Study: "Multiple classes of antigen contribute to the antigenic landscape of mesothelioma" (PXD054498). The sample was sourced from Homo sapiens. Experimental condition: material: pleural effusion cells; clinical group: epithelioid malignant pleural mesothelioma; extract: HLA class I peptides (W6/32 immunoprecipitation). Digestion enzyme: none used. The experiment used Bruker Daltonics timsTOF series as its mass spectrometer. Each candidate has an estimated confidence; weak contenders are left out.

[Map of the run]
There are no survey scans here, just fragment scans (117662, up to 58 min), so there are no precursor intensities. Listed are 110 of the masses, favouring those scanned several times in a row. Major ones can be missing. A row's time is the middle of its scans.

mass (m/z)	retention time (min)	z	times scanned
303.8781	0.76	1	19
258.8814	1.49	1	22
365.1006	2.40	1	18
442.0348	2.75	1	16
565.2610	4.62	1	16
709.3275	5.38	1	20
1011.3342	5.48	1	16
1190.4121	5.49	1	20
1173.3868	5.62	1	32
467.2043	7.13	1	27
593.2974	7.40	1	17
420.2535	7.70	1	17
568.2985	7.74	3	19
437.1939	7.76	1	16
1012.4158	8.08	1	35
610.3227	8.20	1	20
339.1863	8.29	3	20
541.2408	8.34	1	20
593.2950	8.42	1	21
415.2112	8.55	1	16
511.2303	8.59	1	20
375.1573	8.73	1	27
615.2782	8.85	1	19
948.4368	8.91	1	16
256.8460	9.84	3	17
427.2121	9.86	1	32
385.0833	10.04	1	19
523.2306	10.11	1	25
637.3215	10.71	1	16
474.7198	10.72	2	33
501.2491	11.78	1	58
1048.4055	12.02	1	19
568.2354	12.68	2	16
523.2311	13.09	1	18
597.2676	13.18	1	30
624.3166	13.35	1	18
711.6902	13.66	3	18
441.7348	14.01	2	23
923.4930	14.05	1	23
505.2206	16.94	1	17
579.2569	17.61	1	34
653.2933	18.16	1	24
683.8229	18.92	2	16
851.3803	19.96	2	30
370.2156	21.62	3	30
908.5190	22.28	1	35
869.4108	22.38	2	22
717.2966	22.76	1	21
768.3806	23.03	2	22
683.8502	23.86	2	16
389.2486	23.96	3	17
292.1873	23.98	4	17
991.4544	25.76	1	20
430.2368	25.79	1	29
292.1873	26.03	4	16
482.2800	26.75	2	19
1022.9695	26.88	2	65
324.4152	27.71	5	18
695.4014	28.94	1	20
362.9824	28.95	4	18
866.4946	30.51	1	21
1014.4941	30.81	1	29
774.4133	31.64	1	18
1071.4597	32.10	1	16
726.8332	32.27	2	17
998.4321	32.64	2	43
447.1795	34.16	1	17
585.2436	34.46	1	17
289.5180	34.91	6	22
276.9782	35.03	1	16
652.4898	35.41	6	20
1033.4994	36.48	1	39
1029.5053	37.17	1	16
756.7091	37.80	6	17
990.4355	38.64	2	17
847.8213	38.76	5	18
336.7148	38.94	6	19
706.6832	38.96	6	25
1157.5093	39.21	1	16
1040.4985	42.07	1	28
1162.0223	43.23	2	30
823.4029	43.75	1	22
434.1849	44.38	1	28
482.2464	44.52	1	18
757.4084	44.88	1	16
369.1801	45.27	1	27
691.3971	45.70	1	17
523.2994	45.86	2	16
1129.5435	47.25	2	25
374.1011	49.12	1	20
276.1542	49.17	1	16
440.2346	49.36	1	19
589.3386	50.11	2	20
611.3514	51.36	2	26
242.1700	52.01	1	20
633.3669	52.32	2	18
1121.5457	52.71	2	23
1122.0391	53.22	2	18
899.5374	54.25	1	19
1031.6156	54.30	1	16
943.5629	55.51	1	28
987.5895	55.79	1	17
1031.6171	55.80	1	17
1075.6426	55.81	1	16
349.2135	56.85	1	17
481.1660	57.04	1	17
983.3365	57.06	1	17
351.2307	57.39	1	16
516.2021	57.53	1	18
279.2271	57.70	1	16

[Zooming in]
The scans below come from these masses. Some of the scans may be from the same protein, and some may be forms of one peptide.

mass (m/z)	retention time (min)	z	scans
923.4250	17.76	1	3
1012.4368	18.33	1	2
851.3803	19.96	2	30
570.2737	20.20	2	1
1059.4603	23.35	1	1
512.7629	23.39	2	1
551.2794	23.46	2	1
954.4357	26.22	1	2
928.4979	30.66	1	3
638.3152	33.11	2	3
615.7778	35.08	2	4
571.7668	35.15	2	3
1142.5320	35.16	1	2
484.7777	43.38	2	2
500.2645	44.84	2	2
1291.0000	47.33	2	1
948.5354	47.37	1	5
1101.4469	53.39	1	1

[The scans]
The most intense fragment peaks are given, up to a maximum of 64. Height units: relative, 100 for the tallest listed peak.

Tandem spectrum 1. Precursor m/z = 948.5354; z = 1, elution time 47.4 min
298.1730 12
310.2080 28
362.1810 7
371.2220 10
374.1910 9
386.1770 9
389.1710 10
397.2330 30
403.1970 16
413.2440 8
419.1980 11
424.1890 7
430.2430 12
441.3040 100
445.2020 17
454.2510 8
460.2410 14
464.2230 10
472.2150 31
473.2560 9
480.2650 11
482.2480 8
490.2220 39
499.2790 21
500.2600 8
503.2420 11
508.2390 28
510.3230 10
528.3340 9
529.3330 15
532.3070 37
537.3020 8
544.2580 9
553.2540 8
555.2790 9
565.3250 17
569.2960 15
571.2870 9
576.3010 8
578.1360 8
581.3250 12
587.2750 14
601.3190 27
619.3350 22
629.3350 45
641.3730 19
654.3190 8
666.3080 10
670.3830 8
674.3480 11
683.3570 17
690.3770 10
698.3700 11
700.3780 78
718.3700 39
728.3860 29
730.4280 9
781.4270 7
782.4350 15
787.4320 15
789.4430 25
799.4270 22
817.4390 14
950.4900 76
Peptide: FATTSPLVL
Est. probability: 0.99
Ions assigned:
441.3040	y4
528.3340	y5
730.4280	y7
508.2390	b5
718.3700	b7
817.4390	b8
510.3230	y5-H2O
403.1970	b4-H2O
490.2220	b5-H2O
587.2750	b6-H2O
799.4270	b8-H2O
690.3770	a7
789.4430	a8
298.1730	internal SPL
310.2080	internal PLV

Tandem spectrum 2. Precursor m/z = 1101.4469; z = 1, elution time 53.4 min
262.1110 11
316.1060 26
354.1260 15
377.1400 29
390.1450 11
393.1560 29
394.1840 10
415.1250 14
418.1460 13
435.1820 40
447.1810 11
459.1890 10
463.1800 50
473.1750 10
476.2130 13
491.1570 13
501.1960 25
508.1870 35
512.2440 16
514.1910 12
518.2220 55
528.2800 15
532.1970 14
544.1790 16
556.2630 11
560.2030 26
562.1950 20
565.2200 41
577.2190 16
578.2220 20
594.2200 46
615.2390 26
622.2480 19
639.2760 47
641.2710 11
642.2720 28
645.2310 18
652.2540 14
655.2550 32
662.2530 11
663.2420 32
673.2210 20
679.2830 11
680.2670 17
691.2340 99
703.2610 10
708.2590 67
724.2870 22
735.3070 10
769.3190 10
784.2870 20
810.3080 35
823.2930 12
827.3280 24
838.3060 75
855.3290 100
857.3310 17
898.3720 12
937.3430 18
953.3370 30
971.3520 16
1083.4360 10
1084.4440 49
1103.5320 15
Peptide: GEEFMNFDL
Est. probability: 0.99
Ions assigned:
639.2760	y5
316.1060	b3
463.1800	b4
594.2200	b5
708.2590	b6
855.3290	b7
622.2480	y5-NH3
769.3190	y6-NH3
898.3720	y7-NH3
691.2340	b6-NH3
838.3060	b7-NH3
953.3370	b8-NH3
435.1820	a4
680.2670	a6
827.3280	a7
1083.4360	precursor-H2O
377.1400	internal NFD
393.1560	internal FMN
508.1870	internal MNFD

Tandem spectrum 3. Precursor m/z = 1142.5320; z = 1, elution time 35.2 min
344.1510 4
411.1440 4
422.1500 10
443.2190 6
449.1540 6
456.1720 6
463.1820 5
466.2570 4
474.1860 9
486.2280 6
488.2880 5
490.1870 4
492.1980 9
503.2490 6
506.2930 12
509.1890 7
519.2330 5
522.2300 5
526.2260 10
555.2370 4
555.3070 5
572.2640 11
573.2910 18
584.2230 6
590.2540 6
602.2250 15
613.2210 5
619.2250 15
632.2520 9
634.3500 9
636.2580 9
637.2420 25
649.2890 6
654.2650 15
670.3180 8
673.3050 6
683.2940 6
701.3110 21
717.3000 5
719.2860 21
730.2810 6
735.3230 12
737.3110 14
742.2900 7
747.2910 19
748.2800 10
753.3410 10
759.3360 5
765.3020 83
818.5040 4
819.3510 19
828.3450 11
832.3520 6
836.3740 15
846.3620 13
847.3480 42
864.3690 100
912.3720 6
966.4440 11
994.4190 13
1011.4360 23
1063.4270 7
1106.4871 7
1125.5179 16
Peptide: YEESQQVFL
Est. probability: 0.99
Ions assigned:
506.2930	y4
634.3500	y5
422.1500	b3
509.1890	b4
637.2420	b5
765.3020	b6
864.3690	b7
1011.4360	b8
488.2880	y4-H2O
619.2250	b5-H2O
747.2910	b6-H2O
748.2800	b6-NH3
846.3620	b7-H2O
847.3480	b7-NH3
994.4190	b8-NH3
737.3110	a6
836.3740	a7
1125.5179	precursor-NH3
344.1510	internal SQQ
443.2190	internal SQQV
474.1860	internal EESQ

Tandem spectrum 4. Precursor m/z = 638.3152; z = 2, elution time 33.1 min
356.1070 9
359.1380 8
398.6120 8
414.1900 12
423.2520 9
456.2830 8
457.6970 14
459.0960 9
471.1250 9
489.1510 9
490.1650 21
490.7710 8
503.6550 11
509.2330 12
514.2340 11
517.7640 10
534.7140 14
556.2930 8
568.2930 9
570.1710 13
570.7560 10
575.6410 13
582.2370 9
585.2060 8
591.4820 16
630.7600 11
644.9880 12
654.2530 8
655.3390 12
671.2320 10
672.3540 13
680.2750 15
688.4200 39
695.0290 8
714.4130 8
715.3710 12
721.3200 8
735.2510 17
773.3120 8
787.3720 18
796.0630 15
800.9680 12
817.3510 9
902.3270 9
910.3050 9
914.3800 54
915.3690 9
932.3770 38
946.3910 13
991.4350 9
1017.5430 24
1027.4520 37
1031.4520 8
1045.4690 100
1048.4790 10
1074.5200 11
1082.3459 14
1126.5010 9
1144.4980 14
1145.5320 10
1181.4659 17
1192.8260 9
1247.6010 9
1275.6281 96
Peptide: EEDDVTKDIVL
Est. probability: 0.99
Ions assigned:
688.4200	y6
1017.5430	y9
489.1510	b4
817.3510	b7
932.3770	b8
1045.4690	b9
356.1070	b3-H2O
471.1250	b4-H2O
914.3800	b8-H2O
1027.4520	b9-H2O
514.2340	b9-H2O^2
1126.5010	b10-H2O
1275.6281	precursor
456.2830	internal KDIV
915.3690	b8-H2O isotope

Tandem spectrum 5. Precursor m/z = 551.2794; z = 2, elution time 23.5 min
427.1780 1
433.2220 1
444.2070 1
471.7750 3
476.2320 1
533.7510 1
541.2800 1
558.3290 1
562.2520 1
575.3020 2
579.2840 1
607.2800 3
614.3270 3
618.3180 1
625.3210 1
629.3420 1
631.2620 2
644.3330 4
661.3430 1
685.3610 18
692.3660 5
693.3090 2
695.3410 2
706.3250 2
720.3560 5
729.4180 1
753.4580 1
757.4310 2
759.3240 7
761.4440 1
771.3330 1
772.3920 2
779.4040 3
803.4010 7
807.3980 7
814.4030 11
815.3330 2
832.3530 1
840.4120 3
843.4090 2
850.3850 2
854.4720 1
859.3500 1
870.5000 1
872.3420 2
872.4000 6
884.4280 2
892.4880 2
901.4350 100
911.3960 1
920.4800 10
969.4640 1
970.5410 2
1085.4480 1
Peptide: SISEARYLY
Est. probability: 0.99
Ions assigned:
614.3270	y4
685.3610	y5
814.4030	y6
901.4350	y7
644.3330	b6
807.3980	b7
920.4800	b8
779.4040	a7
892.4880	a8

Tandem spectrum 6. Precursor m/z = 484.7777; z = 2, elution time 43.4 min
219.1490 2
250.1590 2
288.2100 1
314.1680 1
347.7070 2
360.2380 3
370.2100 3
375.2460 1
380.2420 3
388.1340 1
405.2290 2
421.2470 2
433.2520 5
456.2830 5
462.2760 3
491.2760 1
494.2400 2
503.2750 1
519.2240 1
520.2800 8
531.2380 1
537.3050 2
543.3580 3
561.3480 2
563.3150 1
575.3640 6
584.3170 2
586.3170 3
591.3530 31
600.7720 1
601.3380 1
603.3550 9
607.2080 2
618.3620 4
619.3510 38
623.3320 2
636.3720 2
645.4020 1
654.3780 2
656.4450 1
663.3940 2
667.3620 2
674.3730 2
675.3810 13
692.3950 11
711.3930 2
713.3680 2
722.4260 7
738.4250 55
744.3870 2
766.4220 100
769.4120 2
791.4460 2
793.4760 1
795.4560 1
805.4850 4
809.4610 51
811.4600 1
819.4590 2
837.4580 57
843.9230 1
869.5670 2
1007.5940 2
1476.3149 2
Peptide: YLRSVFAL
Est. probability: 0.99
Ions assigned:
692.3950	y6
805.4850	y7
433.2520	b3
520.2800	b4
619.3510	b5
766.4220	b6
837.4580	b7
675.3810	y6-NH3
601.3380	b5-H2O
819.4590	b7-H2O
591.3530	a5
738.4250	a6
809.4610	a7
456.2830	internal LRSV

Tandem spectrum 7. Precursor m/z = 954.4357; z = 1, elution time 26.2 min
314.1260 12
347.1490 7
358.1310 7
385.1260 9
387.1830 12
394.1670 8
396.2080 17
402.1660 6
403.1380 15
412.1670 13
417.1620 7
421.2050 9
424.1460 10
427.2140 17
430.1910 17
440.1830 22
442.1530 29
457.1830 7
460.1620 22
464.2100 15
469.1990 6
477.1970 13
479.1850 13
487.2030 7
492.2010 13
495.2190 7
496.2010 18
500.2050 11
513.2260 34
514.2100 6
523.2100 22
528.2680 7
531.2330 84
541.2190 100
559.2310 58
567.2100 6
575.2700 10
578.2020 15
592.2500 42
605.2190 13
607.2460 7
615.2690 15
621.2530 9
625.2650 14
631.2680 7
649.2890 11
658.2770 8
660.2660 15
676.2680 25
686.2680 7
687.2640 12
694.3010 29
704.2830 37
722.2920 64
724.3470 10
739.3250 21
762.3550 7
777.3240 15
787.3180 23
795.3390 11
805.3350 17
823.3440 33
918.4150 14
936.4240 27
Peptide: TEGDGVYTL
Est. probability: 0.99
Ions assigned:
396.2080	y3
724.3470	y7
403.1380	b4
460.1620	b5
559.2310	b6
722.2920	b7
823.3440	b8
385.1260	b4-H2O
442.1530	b5-H2O
541.2190	b6-H2O
704.2830	b7-H2O
805.3350	b8-H2O
531.2330	a6
694.3010	a7
795.3390	a8
936.4240	precursor-H2O
421.2050	internal GVYT

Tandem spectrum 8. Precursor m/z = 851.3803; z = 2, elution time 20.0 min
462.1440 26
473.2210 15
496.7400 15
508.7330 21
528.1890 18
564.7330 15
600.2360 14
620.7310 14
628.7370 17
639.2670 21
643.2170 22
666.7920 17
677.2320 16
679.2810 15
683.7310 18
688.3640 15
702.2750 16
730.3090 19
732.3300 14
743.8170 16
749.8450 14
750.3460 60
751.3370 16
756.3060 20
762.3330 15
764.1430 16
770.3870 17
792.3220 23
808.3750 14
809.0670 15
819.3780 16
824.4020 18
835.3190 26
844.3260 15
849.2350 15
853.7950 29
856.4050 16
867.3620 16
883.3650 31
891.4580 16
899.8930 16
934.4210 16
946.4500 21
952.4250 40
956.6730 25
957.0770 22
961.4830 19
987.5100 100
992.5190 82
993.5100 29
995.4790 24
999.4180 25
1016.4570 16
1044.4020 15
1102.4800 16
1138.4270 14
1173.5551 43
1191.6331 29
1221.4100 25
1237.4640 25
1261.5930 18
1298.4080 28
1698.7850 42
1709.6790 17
Peptide: unknown

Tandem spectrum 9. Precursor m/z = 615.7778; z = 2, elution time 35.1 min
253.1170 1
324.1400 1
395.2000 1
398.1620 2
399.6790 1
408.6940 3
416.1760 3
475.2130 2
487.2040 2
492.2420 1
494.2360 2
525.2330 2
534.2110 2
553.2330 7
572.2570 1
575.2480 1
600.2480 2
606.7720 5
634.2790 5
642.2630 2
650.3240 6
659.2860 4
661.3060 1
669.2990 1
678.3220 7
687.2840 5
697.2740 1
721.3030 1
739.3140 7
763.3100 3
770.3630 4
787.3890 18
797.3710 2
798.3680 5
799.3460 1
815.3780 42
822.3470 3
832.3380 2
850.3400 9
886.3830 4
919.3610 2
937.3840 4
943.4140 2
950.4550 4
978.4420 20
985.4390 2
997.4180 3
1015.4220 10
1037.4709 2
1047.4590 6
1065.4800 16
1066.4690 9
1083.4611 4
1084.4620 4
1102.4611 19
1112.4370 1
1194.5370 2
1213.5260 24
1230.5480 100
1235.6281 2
Peptide: KSEFWHYSF
Est. probability: 0.99
Ions assigned:
253.1170	y2
416.1760	y3
553.2330	y4
739.3140	y5
886.3830	y6
1015.4220	y7
1102.4611	y8
492.2420	b4
678.3220	b5
815.3780	b6
978.4420	b7
1065.4800	b8
398.1620	y3-H2O
721.3030	y5-H2O
997.4180	y7-H2O
475.2130	b4-NH3
797.3710	b6-H2O
399.6790	b6-NH3^2
1047.4590	b8-H2O
650.3240	a5
787.3890	a6
950.4550	a7
1037.4709	a8
606.7720	precursor-H2O^2
1230.5480	precursor
324.1400	internal WH
487.2040	internal WHY
600.2480	internal EFWH
634.2790	internal FWHY
1066.4690	b8 isotope

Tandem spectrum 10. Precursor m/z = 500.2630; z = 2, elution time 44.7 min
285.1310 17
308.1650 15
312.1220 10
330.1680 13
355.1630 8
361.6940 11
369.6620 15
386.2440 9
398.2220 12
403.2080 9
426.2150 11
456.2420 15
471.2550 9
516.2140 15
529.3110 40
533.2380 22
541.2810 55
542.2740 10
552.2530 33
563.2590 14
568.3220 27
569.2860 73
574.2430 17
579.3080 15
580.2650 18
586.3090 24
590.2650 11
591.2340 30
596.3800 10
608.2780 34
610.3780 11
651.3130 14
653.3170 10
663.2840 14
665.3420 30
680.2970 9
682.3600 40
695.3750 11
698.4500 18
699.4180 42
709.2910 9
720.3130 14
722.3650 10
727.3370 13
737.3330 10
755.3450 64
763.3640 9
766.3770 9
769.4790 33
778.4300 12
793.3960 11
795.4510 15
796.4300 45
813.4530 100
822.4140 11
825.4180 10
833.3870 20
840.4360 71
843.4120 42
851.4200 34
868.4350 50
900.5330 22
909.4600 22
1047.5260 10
Peptide: GENGIHFLL
Est. probability: 0.99
Ions assigned:
529.3110	y4
699.4180	y6
813.4530	y7
608.2780	b6
755.3450	b7
868.4350	b8
796.4300	y7-NH3
590.2650	b6-H2O
737.3330	b7-H2O
369.6620	b7-NH3^2
840.4360	a8
398.2220	internal IHF

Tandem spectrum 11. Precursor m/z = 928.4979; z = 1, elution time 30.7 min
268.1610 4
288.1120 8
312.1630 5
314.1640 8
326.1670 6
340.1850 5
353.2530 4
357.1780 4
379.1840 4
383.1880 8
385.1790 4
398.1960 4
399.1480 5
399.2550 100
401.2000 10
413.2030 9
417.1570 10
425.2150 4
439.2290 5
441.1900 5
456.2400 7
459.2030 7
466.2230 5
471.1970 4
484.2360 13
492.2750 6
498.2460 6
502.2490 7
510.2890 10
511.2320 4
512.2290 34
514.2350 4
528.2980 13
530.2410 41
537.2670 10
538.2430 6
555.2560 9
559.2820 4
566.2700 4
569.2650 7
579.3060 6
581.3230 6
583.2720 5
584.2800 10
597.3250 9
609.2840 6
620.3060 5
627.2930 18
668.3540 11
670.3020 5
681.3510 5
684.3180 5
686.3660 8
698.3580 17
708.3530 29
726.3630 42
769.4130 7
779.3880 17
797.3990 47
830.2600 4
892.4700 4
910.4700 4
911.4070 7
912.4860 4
Peptide: LEASEPVAL
Est. probability: 0.99
Ions assigned:
399.2550	y4
528.2980	y5
686.3660	y7
401.2000	b4
530.2410	b5
627.2930	b6
726.3630	b7
797.3990	b8
510.2890	y5-H2O
597.3250	y6-H2O
668.3540	y7-H2O
383.1880	b4-H2O
512.2290	b5-H2O
609.2840	b6-H2O
708.3530	b7-H2O
779.3880	b8-H2O
502.2490	a5
698.3580	a7
769.4130	a8
268.1610	internal PVA
288.1120	internal EAS
326.1670	internal EPV
413.2030	internal SEPV
417.1570	internal EASE

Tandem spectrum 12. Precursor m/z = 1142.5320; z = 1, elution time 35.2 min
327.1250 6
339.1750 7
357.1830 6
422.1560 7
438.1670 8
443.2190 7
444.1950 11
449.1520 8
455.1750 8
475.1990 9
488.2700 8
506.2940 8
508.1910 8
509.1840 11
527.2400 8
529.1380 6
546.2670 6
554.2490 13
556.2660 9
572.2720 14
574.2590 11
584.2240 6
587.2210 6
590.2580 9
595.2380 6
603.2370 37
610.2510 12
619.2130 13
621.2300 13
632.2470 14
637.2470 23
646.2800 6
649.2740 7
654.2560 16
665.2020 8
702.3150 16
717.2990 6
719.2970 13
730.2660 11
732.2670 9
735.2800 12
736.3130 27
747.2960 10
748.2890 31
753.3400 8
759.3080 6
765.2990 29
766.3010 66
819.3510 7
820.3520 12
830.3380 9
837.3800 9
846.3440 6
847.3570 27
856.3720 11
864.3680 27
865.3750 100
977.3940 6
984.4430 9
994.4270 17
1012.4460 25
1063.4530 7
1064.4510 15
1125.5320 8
Same precursor as scan 3 and at about the same time. The peaks in common include scan 3's b3, b4, b5, b6, b7 and y4.
Peptide: YEESQQVFL
Est. probability: 0.99
Ions assigned:
506.2940	y4
422.1560	b3
509.1840	b4
637.2470	b5
765.2990	b6
864.3680	b7
747.2960	b6-H2O
443.2190	internal SQQV

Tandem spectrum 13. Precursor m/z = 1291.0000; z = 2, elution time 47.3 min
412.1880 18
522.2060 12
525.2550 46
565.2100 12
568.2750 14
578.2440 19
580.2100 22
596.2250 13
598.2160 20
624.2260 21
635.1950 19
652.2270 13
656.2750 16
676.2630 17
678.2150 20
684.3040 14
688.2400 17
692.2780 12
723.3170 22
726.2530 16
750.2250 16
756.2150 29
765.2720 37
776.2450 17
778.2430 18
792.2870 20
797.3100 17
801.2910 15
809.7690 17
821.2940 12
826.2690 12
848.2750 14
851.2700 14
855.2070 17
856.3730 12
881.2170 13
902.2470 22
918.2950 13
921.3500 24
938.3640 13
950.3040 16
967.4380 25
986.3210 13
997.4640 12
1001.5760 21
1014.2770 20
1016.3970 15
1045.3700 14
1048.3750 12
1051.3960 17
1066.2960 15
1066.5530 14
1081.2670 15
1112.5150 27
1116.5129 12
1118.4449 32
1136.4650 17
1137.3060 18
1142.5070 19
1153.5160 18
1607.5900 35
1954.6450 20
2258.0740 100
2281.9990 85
Peptide: no peptide assigned

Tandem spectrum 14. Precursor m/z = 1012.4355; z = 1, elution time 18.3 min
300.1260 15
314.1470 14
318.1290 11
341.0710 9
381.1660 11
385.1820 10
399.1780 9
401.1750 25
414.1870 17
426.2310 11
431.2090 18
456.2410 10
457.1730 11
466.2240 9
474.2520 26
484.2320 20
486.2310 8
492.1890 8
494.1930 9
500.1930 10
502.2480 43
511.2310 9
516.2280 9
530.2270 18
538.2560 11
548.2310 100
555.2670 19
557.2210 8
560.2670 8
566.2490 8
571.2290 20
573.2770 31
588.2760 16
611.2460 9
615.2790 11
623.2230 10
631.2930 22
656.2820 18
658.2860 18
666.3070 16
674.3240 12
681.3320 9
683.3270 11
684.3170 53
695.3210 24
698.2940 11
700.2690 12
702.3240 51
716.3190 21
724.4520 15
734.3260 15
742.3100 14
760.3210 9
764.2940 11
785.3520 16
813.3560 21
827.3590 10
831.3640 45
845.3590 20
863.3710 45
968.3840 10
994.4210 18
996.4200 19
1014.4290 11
Peptide: STELAAEEY
Est. probability: 0.99
Ions assigned:
695.3210	y6
318.1290	b3
431.2090	b4
502.2480	b5
573.2770	b6
702.3240	b7
831.3640	b8
484.2320	b5-H2O
555.2670	b6-H2O
684.3170	b7-H2O
813.3560	b8-H2O
474.2520	a5
674.3240	a7
994.4210	precursor-H2O

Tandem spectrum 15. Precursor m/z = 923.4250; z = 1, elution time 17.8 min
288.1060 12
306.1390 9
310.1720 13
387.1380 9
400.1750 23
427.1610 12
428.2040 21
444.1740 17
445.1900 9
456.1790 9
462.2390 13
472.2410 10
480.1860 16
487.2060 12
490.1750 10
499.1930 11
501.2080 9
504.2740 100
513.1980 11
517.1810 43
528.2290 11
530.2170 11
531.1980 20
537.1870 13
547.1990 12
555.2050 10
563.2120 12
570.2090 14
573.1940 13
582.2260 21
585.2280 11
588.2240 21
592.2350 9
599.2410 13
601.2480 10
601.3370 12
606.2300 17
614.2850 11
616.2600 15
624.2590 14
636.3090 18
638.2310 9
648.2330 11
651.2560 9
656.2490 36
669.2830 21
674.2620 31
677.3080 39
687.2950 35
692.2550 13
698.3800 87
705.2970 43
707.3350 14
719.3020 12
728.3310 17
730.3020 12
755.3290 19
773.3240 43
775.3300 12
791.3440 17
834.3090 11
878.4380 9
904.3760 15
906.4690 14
Peptide: SEASSSGVSL
Est. probability: 0.99
Ions assigned:
462.2390	y5
636.3090	y7
707.3350	y8
288.1060	b3
606.2300	b7
705.2970	b8
444.1740	b5-H2O
531.1980	b6-H2O
588.2240	b7-H2O
687.2950	b8-H2O
677.3080	a8

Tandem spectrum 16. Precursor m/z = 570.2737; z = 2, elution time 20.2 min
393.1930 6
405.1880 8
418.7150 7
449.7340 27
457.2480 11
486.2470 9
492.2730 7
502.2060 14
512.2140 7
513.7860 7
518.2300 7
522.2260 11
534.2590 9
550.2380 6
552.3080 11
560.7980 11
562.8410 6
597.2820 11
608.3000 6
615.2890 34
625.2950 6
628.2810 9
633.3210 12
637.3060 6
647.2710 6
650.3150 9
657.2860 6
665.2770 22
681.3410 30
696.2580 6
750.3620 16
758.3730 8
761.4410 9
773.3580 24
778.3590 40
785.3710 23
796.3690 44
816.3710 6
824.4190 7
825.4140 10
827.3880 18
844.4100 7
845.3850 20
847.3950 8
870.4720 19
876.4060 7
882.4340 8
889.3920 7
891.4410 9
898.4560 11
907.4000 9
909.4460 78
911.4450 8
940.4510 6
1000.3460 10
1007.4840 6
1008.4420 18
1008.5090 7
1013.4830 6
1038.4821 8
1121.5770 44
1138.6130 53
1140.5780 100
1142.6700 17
Peptide: TEIDEKEYI
Est. probability: 0.90
Ions assigned:
552.3080	y4
681.3410	y5
796.3690	y6
909.4460	y7
1038.4821	y8
845.3850	b7
1008.4420	b8
778.3590	y6-H2O
891.4410	y7-H2O
827.3880	b7-H2O
486.2470	internal IDEK
502.2060	internal DEKE

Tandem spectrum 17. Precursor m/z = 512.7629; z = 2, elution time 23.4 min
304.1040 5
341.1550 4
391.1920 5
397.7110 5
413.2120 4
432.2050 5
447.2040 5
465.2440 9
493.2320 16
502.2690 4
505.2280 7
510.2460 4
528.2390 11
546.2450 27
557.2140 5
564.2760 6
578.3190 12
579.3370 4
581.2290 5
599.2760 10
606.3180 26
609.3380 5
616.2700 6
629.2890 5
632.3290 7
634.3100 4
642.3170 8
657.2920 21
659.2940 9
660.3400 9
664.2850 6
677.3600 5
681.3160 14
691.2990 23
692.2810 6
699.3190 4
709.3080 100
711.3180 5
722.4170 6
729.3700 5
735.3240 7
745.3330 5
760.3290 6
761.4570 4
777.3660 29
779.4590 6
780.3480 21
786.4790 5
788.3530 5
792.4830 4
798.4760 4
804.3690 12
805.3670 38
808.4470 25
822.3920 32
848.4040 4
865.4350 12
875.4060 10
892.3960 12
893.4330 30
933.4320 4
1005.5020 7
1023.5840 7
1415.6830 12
Peptide: SESKNYIAL
Est. probability: 0.99
Ions assigned:
808.4470	y7
432.2050	b4
546.2450	b5
709.3080	b6
822.3920	b7
893.4330	b8
528.2390	b5-H2O
691.2990	b6-H2O
692.2810	b6-NH3
805.3670	b7-NH3
875.4060	b8-H2O
681.3160	a6
865.4350	a8
391.1920	internal NYI
493.2320	internal SKNY

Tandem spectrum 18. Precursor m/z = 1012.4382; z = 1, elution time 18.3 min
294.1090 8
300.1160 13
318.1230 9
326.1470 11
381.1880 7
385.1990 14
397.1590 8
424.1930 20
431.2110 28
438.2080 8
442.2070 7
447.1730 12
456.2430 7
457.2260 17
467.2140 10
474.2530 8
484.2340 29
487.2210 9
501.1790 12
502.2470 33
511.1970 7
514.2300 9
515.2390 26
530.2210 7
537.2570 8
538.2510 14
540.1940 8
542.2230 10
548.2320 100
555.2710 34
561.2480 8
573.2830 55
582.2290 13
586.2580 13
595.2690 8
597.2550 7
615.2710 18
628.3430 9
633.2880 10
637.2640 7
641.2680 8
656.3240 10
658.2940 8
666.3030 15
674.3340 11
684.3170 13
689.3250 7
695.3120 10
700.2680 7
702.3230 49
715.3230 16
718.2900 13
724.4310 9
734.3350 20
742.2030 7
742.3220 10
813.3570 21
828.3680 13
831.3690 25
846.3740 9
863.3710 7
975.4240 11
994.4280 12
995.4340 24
Same precursor as scan 14 and at about the same time. The peaks in common include scan 14's b3, b4, b5, b6, b7, b8 and y6.
Peptide: STELAAEEY
Est. probability: 0.99
Ions assigned:
511.1970	y4
582.2290	y5
695.3120	y6
318.1230	b3
431.2110	b4
502.2470	b5
573.2830	b6
702.3230	b7
831.3690	b8
484.2340	b5-H2O
555.2710	b6-H2O
684.3170	b7-H2O
813.3570	b8-H2O
474.2530	a5
674.3340	a7
994.4280	precursor-H2O
995.4340	precursor-NH3
385.1990	internal ELAA

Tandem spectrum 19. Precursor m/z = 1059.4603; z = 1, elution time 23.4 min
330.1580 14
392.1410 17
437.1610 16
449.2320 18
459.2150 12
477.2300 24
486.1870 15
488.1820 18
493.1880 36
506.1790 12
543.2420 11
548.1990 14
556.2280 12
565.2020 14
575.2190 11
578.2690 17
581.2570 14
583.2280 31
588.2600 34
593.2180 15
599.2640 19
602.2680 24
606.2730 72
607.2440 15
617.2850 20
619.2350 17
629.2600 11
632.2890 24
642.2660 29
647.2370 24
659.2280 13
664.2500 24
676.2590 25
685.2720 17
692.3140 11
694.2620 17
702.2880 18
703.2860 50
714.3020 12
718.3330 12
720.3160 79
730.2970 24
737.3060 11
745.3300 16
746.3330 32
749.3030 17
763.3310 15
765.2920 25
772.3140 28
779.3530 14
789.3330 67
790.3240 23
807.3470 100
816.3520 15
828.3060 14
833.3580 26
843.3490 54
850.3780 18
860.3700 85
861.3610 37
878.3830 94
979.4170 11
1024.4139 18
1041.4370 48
Peptide: LTDFENSAY
Est. probability: 0.99
Ions assigned:
583.2280	y5
730.2970	y6
477.2300	b4
606.2730	b5
720.3160	b6
807.3470	b7
878.3830	b8
437.1610	y4-NH3
828.3060	y7-NH3
459.2150	b4-H2O
588.2600	b5-H2O
703.2860	b6-NH3
789.3330	b7-H2O
790.3240	b7-NH3
860.3700	b8-H2O
861.3610	b8-NH3
449.2320	a4
578.2690	a5
692.3140	a6
779.3530	a7
850.3780	a8
1041.4370	precursor-H2O
392.1410	internal DFE
493.1880	internal TDFE
506.1790	internal DFEN

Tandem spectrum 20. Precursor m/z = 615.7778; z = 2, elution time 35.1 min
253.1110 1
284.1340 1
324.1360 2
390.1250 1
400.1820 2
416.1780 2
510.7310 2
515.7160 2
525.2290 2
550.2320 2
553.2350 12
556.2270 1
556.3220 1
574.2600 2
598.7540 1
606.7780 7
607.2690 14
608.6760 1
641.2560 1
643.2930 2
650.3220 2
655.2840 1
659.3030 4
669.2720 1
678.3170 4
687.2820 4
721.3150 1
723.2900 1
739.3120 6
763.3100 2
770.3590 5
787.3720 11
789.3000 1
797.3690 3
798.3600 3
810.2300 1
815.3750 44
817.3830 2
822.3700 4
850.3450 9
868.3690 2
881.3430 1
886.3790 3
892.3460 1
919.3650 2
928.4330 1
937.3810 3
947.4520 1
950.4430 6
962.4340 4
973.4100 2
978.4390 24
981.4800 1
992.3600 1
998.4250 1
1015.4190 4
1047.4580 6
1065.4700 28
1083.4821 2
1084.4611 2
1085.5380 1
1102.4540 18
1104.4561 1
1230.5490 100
Same precursor as scan 9 and at about the same time. Recurring here: that scan's b7, b8, y3, y4, y5, y6, y7 and y8.
Peptide: KSEFWHYSF
Est. probability: 0.99
Ions assigned:
416.1780	y3
553.2350	y4
739.3120	y5
886.3790	y6
1015.4190	y7
1102.4540	y8
678.3170	b5
815.3750	b6
978.4390	b7
1065.4700	b8
868.3690	y6-H2O
797.3690	b6-H2O
1047.4580	b8-H2O
650.3220	a5
787.3720	a6
950.4430	a7
607.2690	precursor-NH3^2
1230.5490	precursor
550.2320	internal SEFW

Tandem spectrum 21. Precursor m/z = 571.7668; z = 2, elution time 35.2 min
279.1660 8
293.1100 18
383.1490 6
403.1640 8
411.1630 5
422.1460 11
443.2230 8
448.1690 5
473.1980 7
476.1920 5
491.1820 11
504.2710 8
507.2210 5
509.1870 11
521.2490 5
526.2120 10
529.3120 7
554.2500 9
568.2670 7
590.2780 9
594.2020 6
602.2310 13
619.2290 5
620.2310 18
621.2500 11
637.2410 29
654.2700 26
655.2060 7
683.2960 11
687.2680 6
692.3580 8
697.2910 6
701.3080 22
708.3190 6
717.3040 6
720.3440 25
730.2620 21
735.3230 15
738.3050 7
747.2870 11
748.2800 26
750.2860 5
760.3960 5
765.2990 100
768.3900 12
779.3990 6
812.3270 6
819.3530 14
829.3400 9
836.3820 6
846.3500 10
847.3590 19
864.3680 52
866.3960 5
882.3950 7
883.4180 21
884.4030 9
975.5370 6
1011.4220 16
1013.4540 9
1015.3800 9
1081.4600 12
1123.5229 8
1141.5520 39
The same neutral mass as scan 3, at another charge and at about the same time. Shared peaks include that scan's b3, b4, b5, b6, b7 and b8.
Peptide: YEESQQVFL
Est. probability: 0.99
Ions assigned:
279.1660	y2
293.1100	b2
422.1460	b3
509.1870	b4
637.2410	b5
765.2990	b6
864.3680	b7
1011.4220	b8
491.1820	b4-H2O
619.2290	b5-H2O
620.2310	b5-NH3
747.2870	b6-H2O
748.2800	b6-NH3
846.3500	b7-H2O
847.3590	b7-NH3
836.3820	a7
443.2230	internal SQQV
473.1980	internal ESQQ

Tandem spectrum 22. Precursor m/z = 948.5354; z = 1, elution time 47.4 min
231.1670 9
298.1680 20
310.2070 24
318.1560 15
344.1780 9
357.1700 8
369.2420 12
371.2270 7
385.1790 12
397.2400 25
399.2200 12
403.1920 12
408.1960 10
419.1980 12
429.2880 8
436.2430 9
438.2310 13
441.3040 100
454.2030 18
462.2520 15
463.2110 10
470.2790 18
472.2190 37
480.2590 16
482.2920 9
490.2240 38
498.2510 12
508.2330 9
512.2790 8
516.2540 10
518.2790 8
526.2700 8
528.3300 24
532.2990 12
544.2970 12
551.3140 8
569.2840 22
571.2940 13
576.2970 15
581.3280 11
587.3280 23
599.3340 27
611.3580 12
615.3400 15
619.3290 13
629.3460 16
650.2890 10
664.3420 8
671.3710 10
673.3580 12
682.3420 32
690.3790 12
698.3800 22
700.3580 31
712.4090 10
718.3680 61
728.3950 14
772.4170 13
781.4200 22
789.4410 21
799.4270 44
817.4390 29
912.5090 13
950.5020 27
Same precursor as scan 1 and at about the same time. The peaks in common include scan 1's b5, b7, b8, y4 and y5.
Peptide: FATTSPLVL
Est. probability: 0.99
Ions assigned:
231.1670	y2
441.3040	y4
528.3300	y5
508.2330	b5
718.3680	b7
817.4390	b8
611.3580	y6-H2O
712.4090	y7-H2O
403.1920	b4-H2O
490.2240	b5-H2O
700.3580	b7-H2O
799.4270	b8-H2O
690.3790	a7
789.4410	a8
298.1680	internal SPL
310.2070	internal PLV
397.2400	internal SPLV
399.2200	internal TSPL

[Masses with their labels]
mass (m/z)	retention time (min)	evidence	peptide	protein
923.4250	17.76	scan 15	SEASSSGVSL	SBNO2
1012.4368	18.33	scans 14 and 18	STELAAEEY	GCLC
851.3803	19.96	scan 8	not assigned	-
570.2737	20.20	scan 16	TEIDEKEYI	-
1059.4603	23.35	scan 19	LTDFENSAY	GCLC
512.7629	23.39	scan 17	SESKNYIAL	WFS1
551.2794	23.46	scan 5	SISEARYLY	GCLC
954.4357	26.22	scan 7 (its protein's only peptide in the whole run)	TEGDGVYTL	HP (or a close relative) (rests on one peptide)
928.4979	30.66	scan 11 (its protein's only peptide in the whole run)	LEASEPVAL	ARRDC4 (rests on one peptide)
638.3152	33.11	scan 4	EEDDVTKDIVL	WFS1
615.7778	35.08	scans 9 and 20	KSEFWHYSF	PAQR7
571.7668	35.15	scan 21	YEESQQVFL	SBNO2
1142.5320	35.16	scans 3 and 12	YEESQQVFL	SBNO2
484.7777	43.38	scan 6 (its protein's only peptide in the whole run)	YLRSVFAL	RPL6 (rests on one peptide)
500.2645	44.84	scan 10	GENGIHFLL	GRSF1
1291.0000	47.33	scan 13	not assigned	-
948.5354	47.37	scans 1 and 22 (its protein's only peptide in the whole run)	FATTSPLVL	QSER1 (rests on one peptide)
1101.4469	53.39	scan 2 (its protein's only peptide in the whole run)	GEEFMNFDL	FCGRT (rests on one peptide)

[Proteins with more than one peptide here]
- Scans 3, 12, 15 and 21: 2 peptides of Protein strawberry notch homolog 2 (SBNO2, Q9Y2G9). These scans cover residues 799-808 and 1019-1027 of its 1366 residues.
- Scans 4 and 17: 2 peptides of Wolframin (WFS1, O76024). These scans cover residues 236-244 and 794-804 of its 890 residues.
- Scans 5, 14, 18 and 19: 3 peptides of Glutamate--cysteine ligase catalytic subunit (GCLC, P48506). These scans cover residues 258-266, 433-441 and 507-515 of its 637 residues.